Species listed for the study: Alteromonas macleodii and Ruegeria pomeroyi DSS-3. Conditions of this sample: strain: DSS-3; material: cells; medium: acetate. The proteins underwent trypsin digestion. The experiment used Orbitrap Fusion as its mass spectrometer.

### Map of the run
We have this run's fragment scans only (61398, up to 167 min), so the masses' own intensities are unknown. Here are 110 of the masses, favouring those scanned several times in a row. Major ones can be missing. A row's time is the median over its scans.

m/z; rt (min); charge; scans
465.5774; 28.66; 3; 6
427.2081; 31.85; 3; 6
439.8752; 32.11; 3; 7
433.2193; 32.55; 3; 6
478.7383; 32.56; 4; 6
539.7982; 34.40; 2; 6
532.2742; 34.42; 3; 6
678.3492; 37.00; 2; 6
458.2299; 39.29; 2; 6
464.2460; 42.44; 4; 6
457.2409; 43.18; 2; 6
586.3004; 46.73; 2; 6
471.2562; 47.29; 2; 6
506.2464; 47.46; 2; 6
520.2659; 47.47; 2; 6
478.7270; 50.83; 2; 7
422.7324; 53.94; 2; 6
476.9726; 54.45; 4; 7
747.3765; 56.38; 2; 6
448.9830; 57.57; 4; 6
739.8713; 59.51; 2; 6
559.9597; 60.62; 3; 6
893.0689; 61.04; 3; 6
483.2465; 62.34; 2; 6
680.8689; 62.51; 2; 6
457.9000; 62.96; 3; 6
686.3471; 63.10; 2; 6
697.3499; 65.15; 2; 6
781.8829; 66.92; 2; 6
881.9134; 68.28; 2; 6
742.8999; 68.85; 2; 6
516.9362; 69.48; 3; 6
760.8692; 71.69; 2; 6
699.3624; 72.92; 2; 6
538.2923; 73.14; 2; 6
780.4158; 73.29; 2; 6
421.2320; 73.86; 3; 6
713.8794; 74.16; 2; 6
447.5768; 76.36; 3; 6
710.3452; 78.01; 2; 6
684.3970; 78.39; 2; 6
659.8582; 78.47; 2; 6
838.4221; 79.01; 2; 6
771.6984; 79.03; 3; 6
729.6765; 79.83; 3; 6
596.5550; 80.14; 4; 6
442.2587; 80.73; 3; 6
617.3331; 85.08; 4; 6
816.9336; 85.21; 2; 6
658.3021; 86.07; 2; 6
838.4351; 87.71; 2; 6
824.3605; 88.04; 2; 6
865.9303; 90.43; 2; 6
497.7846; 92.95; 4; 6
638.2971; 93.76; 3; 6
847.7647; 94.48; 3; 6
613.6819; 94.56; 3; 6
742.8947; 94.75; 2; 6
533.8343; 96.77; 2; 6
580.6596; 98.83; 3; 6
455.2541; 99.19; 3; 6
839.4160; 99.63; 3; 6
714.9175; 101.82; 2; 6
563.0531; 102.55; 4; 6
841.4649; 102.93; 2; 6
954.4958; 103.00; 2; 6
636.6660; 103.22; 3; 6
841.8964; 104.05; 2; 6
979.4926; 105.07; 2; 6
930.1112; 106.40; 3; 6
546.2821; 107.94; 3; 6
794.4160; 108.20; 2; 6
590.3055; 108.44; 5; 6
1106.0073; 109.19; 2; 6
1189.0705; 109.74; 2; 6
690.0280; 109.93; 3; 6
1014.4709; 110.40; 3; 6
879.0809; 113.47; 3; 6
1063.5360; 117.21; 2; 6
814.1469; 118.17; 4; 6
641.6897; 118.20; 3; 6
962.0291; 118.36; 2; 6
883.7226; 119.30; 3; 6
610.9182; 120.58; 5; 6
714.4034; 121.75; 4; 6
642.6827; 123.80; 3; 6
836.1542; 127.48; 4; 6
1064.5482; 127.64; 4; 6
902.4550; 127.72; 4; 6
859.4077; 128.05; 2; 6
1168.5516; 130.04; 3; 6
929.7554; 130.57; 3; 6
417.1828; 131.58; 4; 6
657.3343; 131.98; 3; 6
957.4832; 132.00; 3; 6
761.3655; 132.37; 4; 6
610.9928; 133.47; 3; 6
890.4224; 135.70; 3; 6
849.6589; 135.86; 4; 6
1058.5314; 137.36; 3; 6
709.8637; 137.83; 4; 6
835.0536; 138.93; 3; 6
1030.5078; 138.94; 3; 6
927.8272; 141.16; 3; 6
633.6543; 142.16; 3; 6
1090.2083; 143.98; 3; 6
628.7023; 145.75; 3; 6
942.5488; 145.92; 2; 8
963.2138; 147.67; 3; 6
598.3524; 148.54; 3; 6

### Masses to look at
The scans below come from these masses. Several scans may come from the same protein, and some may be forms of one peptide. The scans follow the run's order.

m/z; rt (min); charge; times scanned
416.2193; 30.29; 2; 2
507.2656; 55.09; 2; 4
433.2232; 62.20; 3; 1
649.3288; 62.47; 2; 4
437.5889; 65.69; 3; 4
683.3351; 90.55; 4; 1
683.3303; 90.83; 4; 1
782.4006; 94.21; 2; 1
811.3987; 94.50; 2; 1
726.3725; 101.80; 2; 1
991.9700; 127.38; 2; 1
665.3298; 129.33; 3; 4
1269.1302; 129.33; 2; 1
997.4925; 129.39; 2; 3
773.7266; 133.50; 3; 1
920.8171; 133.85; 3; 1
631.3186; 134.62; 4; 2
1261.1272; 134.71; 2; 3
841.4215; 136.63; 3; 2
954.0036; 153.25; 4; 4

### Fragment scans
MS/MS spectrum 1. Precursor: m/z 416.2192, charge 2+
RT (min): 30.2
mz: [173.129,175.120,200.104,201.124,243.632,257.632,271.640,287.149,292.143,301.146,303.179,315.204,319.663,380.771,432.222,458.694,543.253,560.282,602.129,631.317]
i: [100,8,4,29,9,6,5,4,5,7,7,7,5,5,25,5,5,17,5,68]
Top hit: SLAQEGAR
Match probability: 0.99
What each peak is: {"173.129": "a2", "631.317": "y6", "201.124": "b2", "432.222": "y4", "560.282": "y5", "175.120": "y1", "303.179": "y3", "543.253": "y5-NH3", "271.640": "y5-H2O²⁺", "200.104": "int. AQ"}

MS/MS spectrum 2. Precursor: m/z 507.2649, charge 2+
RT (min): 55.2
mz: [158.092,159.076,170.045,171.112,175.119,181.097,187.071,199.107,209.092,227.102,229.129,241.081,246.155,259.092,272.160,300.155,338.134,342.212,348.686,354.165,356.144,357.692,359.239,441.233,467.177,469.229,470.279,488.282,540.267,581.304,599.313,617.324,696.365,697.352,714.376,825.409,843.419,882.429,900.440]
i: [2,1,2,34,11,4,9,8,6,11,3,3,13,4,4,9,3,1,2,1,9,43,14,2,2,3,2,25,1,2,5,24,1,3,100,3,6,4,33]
Top hit: LGEPEEIAR
Match probability: 0.99
What each peak is: {"714.376": "y6", "357.692": "y6²⁺", "171.112": "b2", "900.440": "y8", "488.282": "y4", "617.324": "y5", "359.239": "y3", "246.155": "y2", "175.119": "y1", "227.102": "int. EP", "356.144": "int. EPE", "187.071": "int. GE", "300.155": "b3", "199.107": "int. EP-CO", "843.419": "y7", "209.092": "int. EP-H2O", "599.313": "y5-H2O", "272.160": "a3", "259.092": "int. EE", "882.429": "y8-H2O", "229.129": "y2-NH3", "697.352": "y6-NH3", "338.134": "int. EPE-H2O", "469.229": "int. PEEI", "241.081": "int. EE-H2O", "825.409": "y7-H2O", "348.686": "y6-H2O²⁺", "158.092": "y1-NH3", "540.267": "int. PEEIA", "696.365": "y6-H2O", "342.212": "y3-NH3", "159.076": "int. GE-CO"}

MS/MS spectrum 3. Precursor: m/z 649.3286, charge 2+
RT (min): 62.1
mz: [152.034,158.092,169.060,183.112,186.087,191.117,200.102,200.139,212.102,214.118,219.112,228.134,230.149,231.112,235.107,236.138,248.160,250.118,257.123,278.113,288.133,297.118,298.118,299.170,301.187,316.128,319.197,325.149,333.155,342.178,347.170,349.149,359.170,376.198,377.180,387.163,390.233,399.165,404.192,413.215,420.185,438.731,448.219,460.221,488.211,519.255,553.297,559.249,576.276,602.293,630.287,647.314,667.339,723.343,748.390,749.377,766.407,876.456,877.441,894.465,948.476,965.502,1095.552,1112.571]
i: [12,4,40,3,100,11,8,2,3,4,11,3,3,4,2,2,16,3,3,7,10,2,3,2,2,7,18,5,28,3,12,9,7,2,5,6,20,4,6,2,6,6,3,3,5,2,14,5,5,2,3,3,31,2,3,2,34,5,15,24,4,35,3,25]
Top hit: GQFAQVNYAATK
Match probability: 0.99
What each peak is: {"186.087": "b2", "169.060": "b2-NH3", "965.502": "y9", "766.407": "y7", "667.339": "y6", "333.155": "b3", "1112.571": "y10", "894.465": "y8", "390.233": "y4", "319.197": "y3", "248.160": "y2", "877.441": "y8-NH3", "553.297": "y5", "347.170": "int. QFA", "191.117": "int. FA-CO", "219.112": "int. FA", "349.149": "int. NYA", "200.102": "int. AQ", "278.113": "int. NY", "316.128": "b3-NH3", "404.192": "b4", "420.185": "int. NYAA", "438.731": "y8-H2O²⁺", "387.163": "b4-NH3", "377.180": "int. VNY", "876.456": "y8-H2O", "948.476": "y9-NH3", "214.118": "int. VN", "158.092": "a2", "230.149": "y2-H2O", "250.118": "int. NY-CO", "448.219": "int. VNYA", "342.178": "int. QVN", "1095.552": "y10-NH3", "748.390": "y7-H2O", "228.134": "int. QV", "200.139": "int. QV-CO", "749.377": "y7-NH3", "376.198": "a4", "299.170": "int. AQV", "301.187": "y3-H2O", "413.215": "int. AQVN", "235.107": "int. YA"}

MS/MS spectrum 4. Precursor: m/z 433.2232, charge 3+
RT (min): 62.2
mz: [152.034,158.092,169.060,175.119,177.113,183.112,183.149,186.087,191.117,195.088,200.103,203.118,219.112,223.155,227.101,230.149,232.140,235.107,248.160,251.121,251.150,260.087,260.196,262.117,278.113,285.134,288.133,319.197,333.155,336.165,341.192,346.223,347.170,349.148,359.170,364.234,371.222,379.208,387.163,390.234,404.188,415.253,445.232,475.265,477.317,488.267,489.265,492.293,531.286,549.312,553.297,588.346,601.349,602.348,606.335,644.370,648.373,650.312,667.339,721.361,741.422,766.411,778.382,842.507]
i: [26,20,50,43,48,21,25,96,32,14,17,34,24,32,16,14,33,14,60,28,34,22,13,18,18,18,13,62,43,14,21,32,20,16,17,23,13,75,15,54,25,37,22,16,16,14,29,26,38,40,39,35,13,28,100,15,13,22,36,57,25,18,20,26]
The same neutral mass as scan 3, at another charge and at about the same time. The peaks in common include that scan's b3, b4, y2, y3, y4, y5, y6 and y7.
Top hit: GQFAQVNYAATK
Match probability: 0.99
What each peak is: {"186.087": "b2", "319.197": "y3", "248.160": "y2", "390.234": "y4", "169.060": "b2-NH3", "333.155": "b3", "553.297": "y5", "667.339": "y6", "404.188": "b4", "650.312": "y6-NH3", "347.170": "int. QFA", "158.092": "a2", "766.411": "y7", "349.148": "int. NYA", "387.163": "b4-NH3", "230.149": "y2-H2O"}
Looks chimeric with: HIGHIPIVEAGR (3+), giving y1 175.119, y2 232.140, b2 251.150, b4 445.232, y5 531.286, y6 644.370, y7 741.422

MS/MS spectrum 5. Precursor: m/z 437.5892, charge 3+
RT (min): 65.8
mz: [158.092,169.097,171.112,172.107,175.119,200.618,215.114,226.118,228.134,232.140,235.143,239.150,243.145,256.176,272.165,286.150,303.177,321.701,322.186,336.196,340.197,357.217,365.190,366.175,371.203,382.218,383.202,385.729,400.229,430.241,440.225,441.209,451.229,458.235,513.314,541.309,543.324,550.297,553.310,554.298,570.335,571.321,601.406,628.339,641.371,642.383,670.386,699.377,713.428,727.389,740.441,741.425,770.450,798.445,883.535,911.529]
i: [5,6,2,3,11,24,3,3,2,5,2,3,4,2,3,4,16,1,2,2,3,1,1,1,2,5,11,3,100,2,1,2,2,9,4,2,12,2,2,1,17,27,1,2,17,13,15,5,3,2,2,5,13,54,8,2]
Top hit: VRDSIVAGIPAGR
Match probability: 0.99
What each peak is: {"400.229": "y4", "798.445": "b8", "571.321": "b5", "200.618": "y4²⁺", "570.335": "y6", "641.371": "y7", "303.177": "y3", "670.386": "b6", "770.450": "a8", "543.324": "a5", "383.202": "y4-NH3", "175.119": "y1", "458.235": "b4", "883.535": "a9", "169.097": "int. PA", "232.140": "y2", "382.218": "y4-H2O", "741.425": "b7", "158.092": "y1-NH3", "286.150": "y3-NH3", "513.314": "y5", "239.150": "b2-NH3", "215.114": "y2-NH3", "226.118": "int. PAG", "713.428": "a7", "430.241": "a4", "371.203": "b3", "911.529": "b9", "171.112": "int. VA", "553.310": "b5-H2O", "256.176": "b2", "441.209": "b4-NH3", "228.134": "int. VAG", "740.441": "y8", "440.225": "b4-H2O"}

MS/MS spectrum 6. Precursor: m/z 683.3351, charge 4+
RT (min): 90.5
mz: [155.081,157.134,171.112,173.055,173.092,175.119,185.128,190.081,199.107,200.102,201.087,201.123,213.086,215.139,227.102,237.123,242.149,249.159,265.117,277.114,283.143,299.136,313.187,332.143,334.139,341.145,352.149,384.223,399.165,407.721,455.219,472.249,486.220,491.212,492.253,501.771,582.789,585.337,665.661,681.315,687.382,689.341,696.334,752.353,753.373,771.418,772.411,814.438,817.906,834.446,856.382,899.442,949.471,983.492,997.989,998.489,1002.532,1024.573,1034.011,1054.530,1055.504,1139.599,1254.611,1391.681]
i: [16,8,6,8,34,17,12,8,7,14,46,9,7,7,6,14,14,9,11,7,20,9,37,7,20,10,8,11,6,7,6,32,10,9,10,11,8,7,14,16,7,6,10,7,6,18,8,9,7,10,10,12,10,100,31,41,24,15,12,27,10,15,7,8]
Top hit: AEISTYAPTYEIHDHPAFTNSPLR
Match probability: 0.90
What each peak is: {"201.087": "b2", "998.489": "y17²⁺ M+1", "173.092": "a2", "997.989": "y17²⁺", "1002.532": "y9", "334.139": "int. STY-H2O", "175.119": "y1", "1139.599": "y10", "665.661": "y17³⁺", "501.771": "y9²⁺", "949.471": "y16²⁺", "834.446": "y7", "299.136": "int. NSP", "491.212": "int. PTYE", "352.149": "int. STY", "1391.681": "y12", "1254.611": "y11", "687.382": "y6", "689.341": "y18³⁺"}

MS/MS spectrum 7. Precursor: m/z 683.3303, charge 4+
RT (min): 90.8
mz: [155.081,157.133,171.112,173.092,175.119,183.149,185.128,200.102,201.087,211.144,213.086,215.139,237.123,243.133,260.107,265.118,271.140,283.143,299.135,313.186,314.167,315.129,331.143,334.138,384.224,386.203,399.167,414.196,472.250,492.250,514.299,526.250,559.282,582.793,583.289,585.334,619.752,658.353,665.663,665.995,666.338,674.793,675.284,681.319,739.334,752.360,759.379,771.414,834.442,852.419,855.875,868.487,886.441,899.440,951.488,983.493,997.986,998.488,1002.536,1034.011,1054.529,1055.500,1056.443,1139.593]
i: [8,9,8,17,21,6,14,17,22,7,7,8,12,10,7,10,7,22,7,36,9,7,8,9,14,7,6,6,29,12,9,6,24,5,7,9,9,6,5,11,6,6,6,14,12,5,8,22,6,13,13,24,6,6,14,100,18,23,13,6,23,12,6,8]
Same precursor as scan 6 and at about the same time. Shared peaks include that scan's b2, y1, y7, y9, y10, y17²⁺ and y17³⁺.
Top hit: AEISTYAPTYEIHDHPAFTNSPLR
Match probability: 0.90
What each peak is: {"998.488": "y17²⁺ M+1", "201.087": "b2", "175.119": "y1", "997.986": "y17²⁺", "173.092": "a2", "1002.536": "y9", "665.995": "y17³⁺ M+1", "314.167": "b3", "1139.593": "y10", "834.442": "y7", "665.663": "y17³⁺"}
Looks chimeric with: AGADVVLNSFTDR (2+), giving b3 200.102, b4 315.129, b5 414.196, y6 739.334, y7 852.419, y8 951.488

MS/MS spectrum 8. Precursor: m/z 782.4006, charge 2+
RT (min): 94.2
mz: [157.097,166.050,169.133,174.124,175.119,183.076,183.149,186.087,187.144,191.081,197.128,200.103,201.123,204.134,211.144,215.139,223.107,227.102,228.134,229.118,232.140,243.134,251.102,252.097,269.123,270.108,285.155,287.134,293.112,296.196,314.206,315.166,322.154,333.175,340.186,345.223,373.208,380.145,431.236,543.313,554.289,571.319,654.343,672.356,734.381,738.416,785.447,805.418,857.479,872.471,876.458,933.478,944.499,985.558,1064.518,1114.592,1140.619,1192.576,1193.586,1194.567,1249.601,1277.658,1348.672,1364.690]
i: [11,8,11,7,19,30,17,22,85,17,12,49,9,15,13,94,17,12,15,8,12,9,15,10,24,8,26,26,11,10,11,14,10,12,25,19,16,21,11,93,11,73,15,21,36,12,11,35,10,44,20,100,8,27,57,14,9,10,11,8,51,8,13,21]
Top hit: AQSYEISIEPLEGK
Match probability: 0.99
What each peak is: {"543.313": "y5", "200.103": "b2", "872.471": "y8", "183.076": "b2-NH3", "985.558": "y9", "287.134": "b3", "340.186": "int. IEP", "269.123": "b3-H2O", "1364.690": "y12", "380.145": "int. SYE", "672.356": "y6", "204.134": "y2", "654.343": "y6-H2O", "1114.592": "y10", "315.166": "y3-H2O", "333.175": "y3", "785.447": "y7", "270.108": "b3-NH3", "1277.658": "y11"}
Looks chimeric with: TLVGQMGAAYPELGR (2+), giving y1 175.119, b2 215.139, y2 232.140, b3 314.206, y3 345.223, y5 571.319, y6 734.381, y7 805.418, y8 876.458, y9 933.478, y10 1064.518, y11 1192.576, y12 1249.601, y13 1348.672

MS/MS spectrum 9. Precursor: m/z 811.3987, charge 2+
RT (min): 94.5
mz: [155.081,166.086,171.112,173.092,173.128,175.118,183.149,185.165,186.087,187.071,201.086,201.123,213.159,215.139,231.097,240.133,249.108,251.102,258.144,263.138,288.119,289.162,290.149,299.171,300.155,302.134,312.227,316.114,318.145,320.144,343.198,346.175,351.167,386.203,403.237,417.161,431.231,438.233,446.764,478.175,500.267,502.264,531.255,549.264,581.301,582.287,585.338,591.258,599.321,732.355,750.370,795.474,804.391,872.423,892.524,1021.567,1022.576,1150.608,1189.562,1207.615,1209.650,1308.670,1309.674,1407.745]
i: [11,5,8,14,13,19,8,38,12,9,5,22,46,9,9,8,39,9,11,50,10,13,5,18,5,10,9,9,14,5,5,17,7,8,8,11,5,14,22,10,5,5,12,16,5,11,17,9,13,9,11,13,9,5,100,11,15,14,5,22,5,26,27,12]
Top hit: AGITANAIC[Carbamidomethyl]PGYIATE
Match probability: 0.90
What each peak is: {"249.108": "y2", "599.321": "b7", "750.370": "y7", "582.287": "b7-NH3", "302.134": "y3-H2O", "732.355": "y7-H2O", "231.097": "y2-H2O", "872.423": "b9", "1189.562": "b12", "343.198": "b4", "320.144": "y3", "581.301": "b7-H2O"}

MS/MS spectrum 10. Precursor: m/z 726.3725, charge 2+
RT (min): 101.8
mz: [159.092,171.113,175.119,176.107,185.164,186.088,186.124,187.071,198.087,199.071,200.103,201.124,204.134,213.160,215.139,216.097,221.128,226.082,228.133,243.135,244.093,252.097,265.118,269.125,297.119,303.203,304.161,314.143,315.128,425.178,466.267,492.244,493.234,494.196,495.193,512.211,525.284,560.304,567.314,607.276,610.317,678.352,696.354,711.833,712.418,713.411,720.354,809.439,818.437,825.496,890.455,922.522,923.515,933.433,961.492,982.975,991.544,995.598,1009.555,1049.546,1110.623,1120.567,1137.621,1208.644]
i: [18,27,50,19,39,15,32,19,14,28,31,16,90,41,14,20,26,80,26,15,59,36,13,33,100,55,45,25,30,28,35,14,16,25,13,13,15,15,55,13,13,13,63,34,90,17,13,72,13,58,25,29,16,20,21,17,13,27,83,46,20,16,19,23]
Top hit: ENAQSLLETYVGK
Match probability: 0.99
What each peak is: {"297.119": "b3-H2O", "204.134": "y2", "1009.555": "y9", "226.082": "b2-H2O", "809.439": "y7", "696.354": "y6", "244.093": "b2", "303.203": "y3", "567.314": "y5", "466.267": "y4", "186.124": "y2-H2O", "200.103": "int. AQ", "315.128": "b3", "922.522": "y8", "425.178": "b4-H2O", "1208.644": "y11", "216.097": "a2", "1137.621": "y10", "201.124": "int. SL", "186.088": "int. NA", "560.304": "y10-H2O²⁺", "243.135": "int. LE", "215.139": "int. LE-CO", "512.211": "b5-H2O", "265.118": "int. TY", "991.544": "y9-H2O", "678.352": "y6-H2O"}
Looks chimeric with: LNNFAGLLDSTER (2+), giving y1 175.119, b2 228.133, y2 304.161, y4 492.244, y6 720.354, y8 890.455, y9 961.492

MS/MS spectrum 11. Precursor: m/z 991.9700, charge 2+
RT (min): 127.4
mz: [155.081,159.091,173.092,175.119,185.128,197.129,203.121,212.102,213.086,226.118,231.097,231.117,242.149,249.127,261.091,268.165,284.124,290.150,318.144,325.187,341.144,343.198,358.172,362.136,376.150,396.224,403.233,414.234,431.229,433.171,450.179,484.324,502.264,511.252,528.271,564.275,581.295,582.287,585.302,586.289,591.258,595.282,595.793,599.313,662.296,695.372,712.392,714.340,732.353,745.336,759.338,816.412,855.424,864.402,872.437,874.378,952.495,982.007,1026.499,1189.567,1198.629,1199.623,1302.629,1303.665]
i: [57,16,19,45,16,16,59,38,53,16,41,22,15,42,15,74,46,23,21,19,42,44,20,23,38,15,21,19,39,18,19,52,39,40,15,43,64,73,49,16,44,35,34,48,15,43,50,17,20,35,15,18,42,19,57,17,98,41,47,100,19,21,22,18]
Against scan 9, the neutral mass is about 361.14 Da heavier. Recurring here: scan 9's b4, b7, b9 and b12.
Top hit: AGITANAIC[Carbamidomethyl]PGYIATEMVM
Match probability: 0.99
What each peak is: {"1189.567": "b12", "582.287": "b7-NH3", "581.295": "b7-H2O", "872.437": "b9", "712.392": "b8", "599.313": "b7", "1026.499": "b11", "343.198": "b4", "695.372": "b8-NH3", "249.127": "y2", "511.252": "b6-NH3", "431.229": "int. PGYI", "502.264": "int. PGYIA", "362.136": "int. TEM", "1302.629": "b13", "231.117": "y2-H2O", "318.144": "int. PGY", "358.172": "int. TANA", "325.187": "b4-H2O", "414.234": "b5", "433.171": "int. ATEM", "242.149": "b3", "528.271": "b6", "396.224": "b5-H2O"}

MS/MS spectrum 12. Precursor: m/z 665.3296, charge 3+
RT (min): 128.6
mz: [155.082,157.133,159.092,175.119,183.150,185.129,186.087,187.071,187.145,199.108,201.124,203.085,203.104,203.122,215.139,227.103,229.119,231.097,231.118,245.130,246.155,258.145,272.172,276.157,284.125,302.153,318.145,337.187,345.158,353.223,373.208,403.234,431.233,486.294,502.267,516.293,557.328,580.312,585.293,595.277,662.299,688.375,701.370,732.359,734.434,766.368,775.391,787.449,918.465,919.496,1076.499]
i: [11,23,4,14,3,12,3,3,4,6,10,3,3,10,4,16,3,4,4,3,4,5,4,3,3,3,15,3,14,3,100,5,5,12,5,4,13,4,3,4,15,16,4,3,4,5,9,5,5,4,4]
Top hit: AIC[Carbamidomethyl]PGYIATEMVMAIPEK
Match probability: 0.99
What each peak is: {"373.208": "y3", "157.133": "a2", "227.103": "int. PE", "688.375": "y6", "662.299": "b6", "318.145": "int. PGY", "345.158": "b3", "557.328": "y5", "486.294": "y4", "185.129": "b2", "155.082": "int. PG", "203.122": "int. MV-CO", "775.391": "b7", "199.108": "int. PE-CO", "787.449": "y7", "258.145": "y2-H2O", "918.465": "y8", "502.267": "int. PGYIA", "431.233": "int. PGYI", "231.118": "int. MV", "231.097": "int. TE", "1076.499": "b10", "276.157": "y2", "203.085": "int. MA", "203.104": "int. TE-CO", "302.153": "int. VMA"}

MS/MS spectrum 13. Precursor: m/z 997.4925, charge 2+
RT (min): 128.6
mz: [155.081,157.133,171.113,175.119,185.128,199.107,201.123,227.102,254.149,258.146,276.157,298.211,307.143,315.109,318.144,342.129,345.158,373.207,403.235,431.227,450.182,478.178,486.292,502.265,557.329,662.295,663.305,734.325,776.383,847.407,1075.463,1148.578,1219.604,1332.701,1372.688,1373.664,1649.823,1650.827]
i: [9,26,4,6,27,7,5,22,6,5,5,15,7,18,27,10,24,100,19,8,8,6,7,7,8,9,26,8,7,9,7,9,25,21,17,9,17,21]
Same neutral mass as scan 12, at another charge and at about the same time. Recurring here: that scan's b2, b3, b6, y2, y3, y4 and y5.
Top hit: AIC[Carbamidomethyl]PGYIATEMVMAIPEK
Match probability: 0.99
What each peak is: {"373.207": "y3", "185.128": "b2", "318.144": "int. PGY", "157.133": "a2", "1219.604": "y11", "345.158": "b3", "227.102": "int. PE", "1650.827": "y15 M+1", "315.109": "int. C[Carbamidomethyl]PG", "1649.823": "y15", "155.081": "int. PG", "662.295": "b6", "431.227": "int. PGYI", "557.329": "y5", "502.265": "int. PGYIA", "199.107": "int. PE-CO", "486.292": "y4", "478.178": "int. C[Carbamidomethyl]PGY", "276.157": "y2", "258.146": "y2-H2O"}

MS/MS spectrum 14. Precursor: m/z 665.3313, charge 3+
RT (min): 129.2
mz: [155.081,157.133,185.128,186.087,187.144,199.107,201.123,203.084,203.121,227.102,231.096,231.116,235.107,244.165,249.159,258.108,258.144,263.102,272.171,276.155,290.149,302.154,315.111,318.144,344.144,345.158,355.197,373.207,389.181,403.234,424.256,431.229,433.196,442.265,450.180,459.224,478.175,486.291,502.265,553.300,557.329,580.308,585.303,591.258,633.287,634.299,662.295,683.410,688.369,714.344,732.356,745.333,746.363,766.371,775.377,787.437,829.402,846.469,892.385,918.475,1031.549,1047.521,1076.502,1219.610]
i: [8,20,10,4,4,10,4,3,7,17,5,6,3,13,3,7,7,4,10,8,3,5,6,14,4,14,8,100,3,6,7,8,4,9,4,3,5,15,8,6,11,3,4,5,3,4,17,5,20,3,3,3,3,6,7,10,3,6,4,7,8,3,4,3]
Same neutral mass as scan 13, in a different charge state. Recurring here: scan 13's b2, b3, b6, y2, y3, y4, y5 and y11.
Top hit: AIC[Carbamidomethyl]PGYIATEMVMAIPEK
Match probability: 0.99
What each peak is: {"373.207": "y3", "688.369": "y6", "157.133": "a2", "227.102": "int. PE", "662.295": "b6", "486.291": "y4", "318.144": "int. PGY", "345.158": "b3", "557.329": "y5", "185.128": "b2", "787.437": "y7", "199.107": "int. PE-CO", "355.197": "y3-H2O", "431.229": "int. PGYI", "155.081": "int. PG", "276.155": "y2", "502.265": "int. PGYIA", "203.121": "int. MV-CO", "775.377": "b7", "258.144": "y2-H2O", "918.475": "y8", "315.111": "int. C[Carbamidomethyl]PG", "231.116": "int. MV", "478.175": "int. C[Carbamidomethyl]PGY", "302.154": "int. VMA", "231.096": "int. TE", "1076.502": "b10", "634.299": "a6", "433.196": "int. MVMA", "203.084": "int. MA", "1047.521": "y9", "1219.610": "y11"}

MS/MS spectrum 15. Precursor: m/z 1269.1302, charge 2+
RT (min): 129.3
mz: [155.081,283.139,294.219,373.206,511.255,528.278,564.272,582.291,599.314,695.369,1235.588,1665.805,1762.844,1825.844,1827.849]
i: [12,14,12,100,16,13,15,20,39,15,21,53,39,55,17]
Against scan 9, the neutral mass is about 915.46 Da heavier. Shared peaks include scan 9's b7. Moved by the same mass: that scan's y3 to 1235.588 (y11 here), y7 to 1665.805 (y15 here).
Top hit: AGITANAIC[Carbamidomethyl]PGYIATEMVM[Oxidation]AIPEK
Match probability: 0.50
Other candidates: AGITANAIC[Carbamidomethyl]PGYIATEM[Oxidation]VMAIPEK (prob. 0.40)
What each peak is (top candidate): {"373.206": "y3", "1825.844": "y16", "1665.805": "y15", "599.314": "b7", "1235.588": "y11", "582.291": "b7-NH3", "511.255": "b6-NH3", "695.369": "b8-NH3", "528.278": "b6", "155.081": "int. PG"}

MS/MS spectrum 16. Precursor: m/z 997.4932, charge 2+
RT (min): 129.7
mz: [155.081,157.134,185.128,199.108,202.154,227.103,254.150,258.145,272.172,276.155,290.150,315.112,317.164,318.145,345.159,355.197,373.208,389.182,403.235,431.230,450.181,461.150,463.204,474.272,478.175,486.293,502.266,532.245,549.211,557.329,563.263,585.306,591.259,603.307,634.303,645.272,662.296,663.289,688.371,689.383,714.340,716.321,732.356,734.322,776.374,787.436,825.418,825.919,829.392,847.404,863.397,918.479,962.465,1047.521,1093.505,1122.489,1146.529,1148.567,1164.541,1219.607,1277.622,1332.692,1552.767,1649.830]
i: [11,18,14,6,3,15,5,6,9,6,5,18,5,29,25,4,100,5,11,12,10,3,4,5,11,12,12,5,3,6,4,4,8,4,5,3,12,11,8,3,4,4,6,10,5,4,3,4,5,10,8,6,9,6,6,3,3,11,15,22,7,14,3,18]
Same neutral mass as scan 14, at another charge and at about the same time. Shared peaks include that scan's y3, y4, y5, y6, y7, y8, y9 and y11.
Top hit: AIC[Carbamidomethyl]PGYIATEMVMAIPEK
Match probability: 0.99
What each peak is: {"373.208": "y3", "318.145": "int. PGY", "345.159": "b3", "1219.607": "y11", "315.112": "int. C[Carbamidomethyl]PG", "1649.830": "y15", "157.134": "a2", "227.103": "int. PE", "1332.692": "y12", "185.128": "b2", "502.266": "int. PGYIA", "486.293": "y4", "662.296": "b6", "431.230": "int. PGYI", "1148.567": "y10", "155.081": "int. PG", "478.175": "int. C[Carbamidomethyl]PGY", "688.371": "y6", "199.108": "int. PE-CO", "1047.521": "y9", "918.479": "y8", "557.329": "y5", "276.155": "y2", "258.145": "y2-H2O", "634.303": "a6", "317.164": "a3", "787.436": "y7", "825.919": "y15²⁺ M+1", "355.197": "y3-H2O", "825.418": "y15²⁺", "1552.767": "y14"}

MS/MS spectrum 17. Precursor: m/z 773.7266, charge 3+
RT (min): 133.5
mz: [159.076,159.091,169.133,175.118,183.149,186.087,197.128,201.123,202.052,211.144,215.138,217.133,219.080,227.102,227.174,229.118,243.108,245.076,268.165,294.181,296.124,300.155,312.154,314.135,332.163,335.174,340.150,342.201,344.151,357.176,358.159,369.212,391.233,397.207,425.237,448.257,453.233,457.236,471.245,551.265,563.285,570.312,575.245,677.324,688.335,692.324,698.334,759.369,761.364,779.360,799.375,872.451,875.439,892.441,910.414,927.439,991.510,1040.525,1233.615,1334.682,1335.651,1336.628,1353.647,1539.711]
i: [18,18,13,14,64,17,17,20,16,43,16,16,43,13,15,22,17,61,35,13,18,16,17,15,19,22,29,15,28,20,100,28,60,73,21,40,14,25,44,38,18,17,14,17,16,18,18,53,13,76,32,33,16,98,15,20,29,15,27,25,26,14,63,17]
Top hit: EDLLVPLGEPSELQTFC[Carbamidomethyl]PFK
Match probability: 0.99
What each peak is: {"358.159": "b3", "397.207": "int. PLGE", "1353.647": "y11", "245.076": "b2", "391.233": "y3", "471.245": "b4", "551.265": "y4", "268.165": "int. PLG", "799.375": "y6", "340.150": "b3-H2O", "1335.651": "y11-H2O", "927.439": "y7", "698.334": "y5", "296.124": "int. EPS-H2O", "1539.711": "y13", "570.312": "b5", "677.324": "y11²⁺", "300.155": "int. LGE", "910.414": "y7-NH3", "314.135": "int. EPS", "342.201": "int. DLL", "1040.525": "y8", "453.233": "b4-H2O", "1336.628": "y11-NH3", "761.364": "y13-H2O²⁺", "294.181": "y2"}
Looks chimeric with: AM[Oxidation]LQDIAILTGGQVISEDLGMK (3+), giving b2 219.080, b3 332.163, y3 335.174, y4 448.257, y5 563.285, b5 575.245, b6 688.335, y6 692.324, b7 759.369, y7 779.360, b8 872.451, y8 892.441, y9 991.510, y12 1233.615

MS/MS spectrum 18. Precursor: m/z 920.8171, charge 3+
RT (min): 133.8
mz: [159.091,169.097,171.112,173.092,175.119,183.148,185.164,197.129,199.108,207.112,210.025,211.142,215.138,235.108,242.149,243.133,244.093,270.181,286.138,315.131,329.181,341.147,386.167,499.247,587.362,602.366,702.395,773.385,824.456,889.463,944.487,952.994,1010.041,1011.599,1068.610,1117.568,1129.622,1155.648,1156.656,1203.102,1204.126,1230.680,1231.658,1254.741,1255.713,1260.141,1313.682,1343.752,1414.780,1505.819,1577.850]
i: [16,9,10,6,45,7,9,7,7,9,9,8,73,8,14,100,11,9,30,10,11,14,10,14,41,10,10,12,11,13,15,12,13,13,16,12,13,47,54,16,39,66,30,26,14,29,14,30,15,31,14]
Top hit: IELGDNTLQEAAGGHVSGPLVDWLLR
Match probability: 0.90
What each peak is: {"243.133": "b2", "215.138": "a2", "1156.656": "y10 M+1", "1155.648": "y10", "175.119": "y1", "587.362": "y4", "1505.819": "y14", "286.138": "int. LGD", "1254.741": "y11", "159.091": "W immonium", "1068.610": "y9", "1203.102": "y23²⁺", "944.487": "y18-NH3²⁺", "242.149": "int. LQ", "1011.599": "y8", "952.994": "y18²⁺", "824.456": "y16²⁺", "329.181": "int. NTL", "702.395": "y5", "171.112": "int. LG", "211.142": "int. PL", "183.148": "int. PL-CO"}

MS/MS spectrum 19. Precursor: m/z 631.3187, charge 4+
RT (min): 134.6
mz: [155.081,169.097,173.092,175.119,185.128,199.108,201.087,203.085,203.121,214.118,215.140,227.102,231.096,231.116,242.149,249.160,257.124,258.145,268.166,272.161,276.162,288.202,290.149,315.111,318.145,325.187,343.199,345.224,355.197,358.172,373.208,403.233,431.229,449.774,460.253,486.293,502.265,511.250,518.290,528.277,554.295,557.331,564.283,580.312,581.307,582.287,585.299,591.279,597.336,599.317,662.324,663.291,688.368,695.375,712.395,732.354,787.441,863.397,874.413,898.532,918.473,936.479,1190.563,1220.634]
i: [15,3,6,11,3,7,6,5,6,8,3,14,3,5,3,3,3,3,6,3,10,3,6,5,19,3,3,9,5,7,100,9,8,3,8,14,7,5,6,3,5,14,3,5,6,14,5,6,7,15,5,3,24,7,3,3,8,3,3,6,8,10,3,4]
Top hit: AGITANAIC[Carbamidomethyl]PGYIATEMVMAIPEK picked at isotope +1
Match probability: 0.90
What each peak is: {"373.208": "y3", "688.368": "y6", "318.145": "int. PGY", "155.081": "int. PG", "599.317": "b7", "227.102": "int. PE", "486.293": "y4", "582.287": "b7-NH3", "557.331": "y5", "918.473": "y8", "431.229": "int. PGYI", "787.441": "y7", "695.375": "b8-NH3", "358.172": "int. TANA", "502.265": "int. PGYIA", "199.108": "int. PE-CO", "581.307": "b7-H2O", "203.121": "int. MV-CO", "173.092": "int. TA", "511.250": "b6-NH3", "315.111": "int. C[Carbamidomethyl]PG", "355.197": "y3-H2O", "203.085": "int. MA", "231.116": "int. MV", "242.149": "b3", "343.199": "b4", "215.140": "int. IT", "528.277": "b6", "258.145": "y2-H2O", "325.187": "b4-H2O", "231.096": "int. TE", "712.395": "b8", "257.124": "int. ANA", "272.161": "int. GIT", "185.128": "int. AI"}

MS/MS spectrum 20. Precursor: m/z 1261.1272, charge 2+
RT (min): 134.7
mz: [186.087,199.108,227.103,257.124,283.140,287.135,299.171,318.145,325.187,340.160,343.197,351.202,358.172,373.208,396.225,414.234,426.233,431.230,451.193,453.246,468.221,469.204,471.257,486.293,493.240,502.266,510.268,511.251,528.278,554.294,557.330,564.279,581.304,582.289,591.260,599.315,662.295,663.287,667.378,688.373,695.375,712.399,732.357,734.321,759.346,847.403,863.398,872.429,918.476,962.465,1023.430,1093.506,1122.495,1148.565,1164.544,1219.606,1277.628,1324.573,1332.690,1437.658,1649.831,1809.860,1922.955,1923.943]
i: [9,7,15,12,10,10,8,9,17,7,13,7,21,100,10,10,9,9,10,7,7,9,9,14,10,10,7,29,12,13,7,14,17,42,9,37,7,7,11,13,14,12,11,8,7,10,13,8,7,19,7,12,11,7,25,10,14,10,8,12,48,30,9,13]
Relative to scan 14, the neutral mass is about 527.27 Da heavier. Recurring here: that scan's y3, y4, y5, y6, y8 and y11. Shifted by that mass: scan 14's b2 to 712.399 (b8 here), b3 to 872.429 (b9 here).
Top hit: AGITANAIC[Carbamidomethyl]PGYIATEMVMAIPEK
Match probability: 0.99
What each peak is: {"373.208": "y3", "1649.831": "y15", "582.289": "b7-NH3", "599.315": "b7", "1809.860": "y16", "511.251": "b6-NH3", "358.172": "int. TANA", "581.304": "b7-H2O", "325.187": "b4-H2O", "227.103": "int. PE", "695.375": "b8-NH3", "486.293": "y4", "1923.943": "y17 M+1", "343.197": "b4", "688.373": "y6", "257.124": "int. ANA", "528.278": "b6", "712.399": "b8", "1219.606": "y11", "502.266": "int. PGYIA", "287.135": "int. TAN", "414.234": "b5", "396.225": "b5-H2O", "186.087": "int. AN", "1922.955": "y17", "431.230": "int. PGYI", "318.145": "int. PGY", "299.171": "int. NAI", "1332.690": "y12", "872.429": "b9", "557.330": "y5", "918.476": "y8", "199.108": "int. PE-CO", "510.268": "b6-H2O", "1148.565": "y10"}

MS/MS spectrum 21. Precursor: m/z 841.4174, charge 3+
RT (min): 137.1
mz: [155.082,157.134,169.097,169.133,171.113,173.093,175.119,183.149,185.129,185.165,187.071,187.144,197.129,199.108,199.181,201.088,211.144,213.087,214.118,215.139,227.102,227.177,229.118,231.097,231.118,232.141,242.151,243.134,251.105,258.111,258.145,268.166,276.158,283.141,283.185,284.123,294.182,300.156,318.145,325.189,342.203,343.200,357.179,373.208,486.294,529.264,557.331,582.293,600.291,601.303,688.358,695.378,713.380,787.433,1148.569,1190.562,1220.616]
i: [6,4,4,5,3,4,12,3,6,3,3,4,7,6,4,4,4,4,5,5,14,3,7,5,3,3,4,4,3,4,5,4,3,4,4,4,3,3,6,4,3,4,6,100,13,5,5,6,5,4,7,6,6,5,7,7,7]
Relative to scan 20, the neutral mass is about 0.99 Da heavier. Recurring here: scan 20's b4, y3, y4, y5, y6 and y10. Moved by the same mass: that scan's b6 to 529.264, b7 to 600.291, b8 to 713.380.
Top hit: AGITAN[Deamidated]AIC[Carbamidomethyl]PGYIATEMVMAIPEK
Match probability: 0.98
What each peak is: {"373.208": "y3", "227.102": "int. PE", "486.294": "y4", "1148.569": "y10", "1190.562": "b12", "197.129": "int. IT-H2O", "688.358": "y6", "318.145": "int. PGY", "155.082": "int. PG", "713.380": "b8", "199.108": "int. PE-CO", "185.129": "int. AI", "582.293": "b7-H2O", "695.378": "b8-H2O", "600.291": "b7", "258.145": "y2-H2O", "557.331": "y5", "787.433": "y7", "231.097": "int. TE", "215.139": "int. IT", "529.264": "b6", "173.093": "int. TA", "213.087": "int. TE-H2O", "601.303": "y11-H2O²⁺", "343.200": "b4", "187.144": "int. IT-CO", "211.144": "int. IP", "258.111": "int. AN[Deamidated]A", "242.151": "b3", "157.134": "int. AI-CO", "325.189": "b4-H2O", "183.149": "int. IP-CO", "300.156": "int. N[Deamidated]AI", "187.071": "int. AN[Deamidated]", "276.158": "y2", "231.118": "int. MV", "171.113": "int. GI"}

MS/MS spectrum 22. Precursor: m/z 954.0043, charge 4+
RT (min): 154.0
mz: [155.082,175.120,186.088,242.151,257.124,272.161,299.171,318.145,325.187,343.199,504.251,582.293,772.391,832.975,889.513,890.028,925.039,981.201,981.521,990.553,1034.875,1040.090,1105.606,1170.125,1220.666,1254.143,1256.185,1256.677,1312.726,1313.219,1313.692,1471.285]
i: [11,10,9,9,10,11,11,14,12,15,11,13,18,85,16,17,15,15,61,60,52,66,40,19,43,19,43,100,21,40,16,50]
Top hit: AGITANAIC[Carbamidomethyl]PGYIATEMVMAIPEKVRDSIVAGIPAGR
Match probability: 0.90
What each peak is: {"1256.677": "y24²⁺ M+1", "832.975": "y16²⁺", "1040.090": "y20²⁺", "990.553": "y19²⁺", "1471.285": "y28²⁺", "1220.666": "y23²⁺", "1256.185": "y24²⁺", "1105.606": "y21²⁺", "1313.219": "y25²⁺ M+1", "1312.726": "y25²⁺", "1170.125": "y22²⁺", "889.513": "y17²⁺", "981.201": "y28³⁺", "925.039": "y18²⁺", "343.199": "b4", "318.145": "int. PGY", "582.293": "b7-NH3", "325.187": "b4-H2O", "272.161": "int. GIT", "155.082": "int. PG", "299.171": "int. NAI", "175.120": "y1", "257.124": "int. ANA", "242.151": "b3", "186.088": "int. AN"}

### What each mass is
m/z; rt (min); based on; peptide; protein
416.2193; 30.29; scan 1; SLAQEGAR; phbB
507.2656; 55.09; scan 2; LGEPEEIAR; phbB
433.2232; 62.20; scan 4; GQFAQVNYAATK; phbB
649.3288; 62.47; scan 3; GQFAQVNYAATK; phbB
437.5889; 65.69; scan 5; VRDSIVAGIPAGR; phbB
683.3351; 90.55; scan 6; AEISTYAPTYEIHDHPAFTNSPLR; Adenylate/guanylate cyclase (Q5LMV7)
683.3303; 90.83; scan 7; AEISTYAPTYEIHDHPAFTNSPLR; Adenylate/guanylate cyclase (Q5LMV7)
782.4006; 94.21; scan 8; AQSYEISIEPLEGK; Adenylate/guanylate cyclase (Q5LMV7)
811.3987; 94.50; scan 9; AGITANAIC[Carbamidomethyl]PGYIATE; phbB
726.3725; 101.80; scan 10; ENAQSLLETYVGK; Adenylate/guanylate cyclase (Q5LMV7)
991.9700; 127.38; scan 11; AGITANAIC[Carbamidomethyl]PGYIATEMVM; phbB
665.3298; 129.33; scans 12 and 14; AIC[Carbamidomethyl]PGYIATEMVMAIPEK; phbB
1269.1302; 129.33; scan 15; AGITANAIC[Carbamidomethyl]PGYIATEMVM[Oxidation]AIPEK (site uncertain); phbB
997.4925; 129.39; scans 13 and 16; AIC[Carbamidomethyl]PGYIATEMVMAIPEK; phbB
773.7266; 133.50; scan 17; EDLLVPLGEPSELQTFC[Carbamidomethyl]PFK; Adenylate/guanylate cyclase (Q5LMV7)
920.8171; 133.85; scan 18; IELGDNTLQEAAGGHVSGPLVDWLLR; Adenylate/guanylate cyclase (Q5LMV7)
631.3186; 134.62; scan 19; AGITANAIC[Carbamidomethyl]PGYIATEMVMAIPEK picked at isotope +1; phbB
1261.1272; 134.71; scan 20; AGITANAIC[Carbamidomethyl]PGYIATEMVMAIPEK; phbB
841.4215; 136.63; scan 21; AGITAN[Deamidated]AIC[Carbamidomethyl]PGYIATEMVMAIPEK; phbB
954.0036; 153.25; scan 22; AGITANAIC[Carbamidomethyl]PGYIATEMVMAIPEKVRDSIVAGIPAGR; phbB

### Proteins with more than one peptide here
- Scans 1, 2, 3, 4, 5, 9, 11, 12, 13, 14, 15, 16, 19, 20, 21 and 22: 9 peptides of Acetoacetyl-CoA reductase (phbB, Q5LXA9). These scans cover residues 140-151 and 160-213 of its 240 residues.
- Scans 6, 7, 8, 10, 17 and 18: 5 peptides of Adenylate/guanylate cyclase (SPO3455, Q5LMV7). These scans cover residues 9-22, 55-74, 120-145, 197-220 and 307-319 of its 525 residues.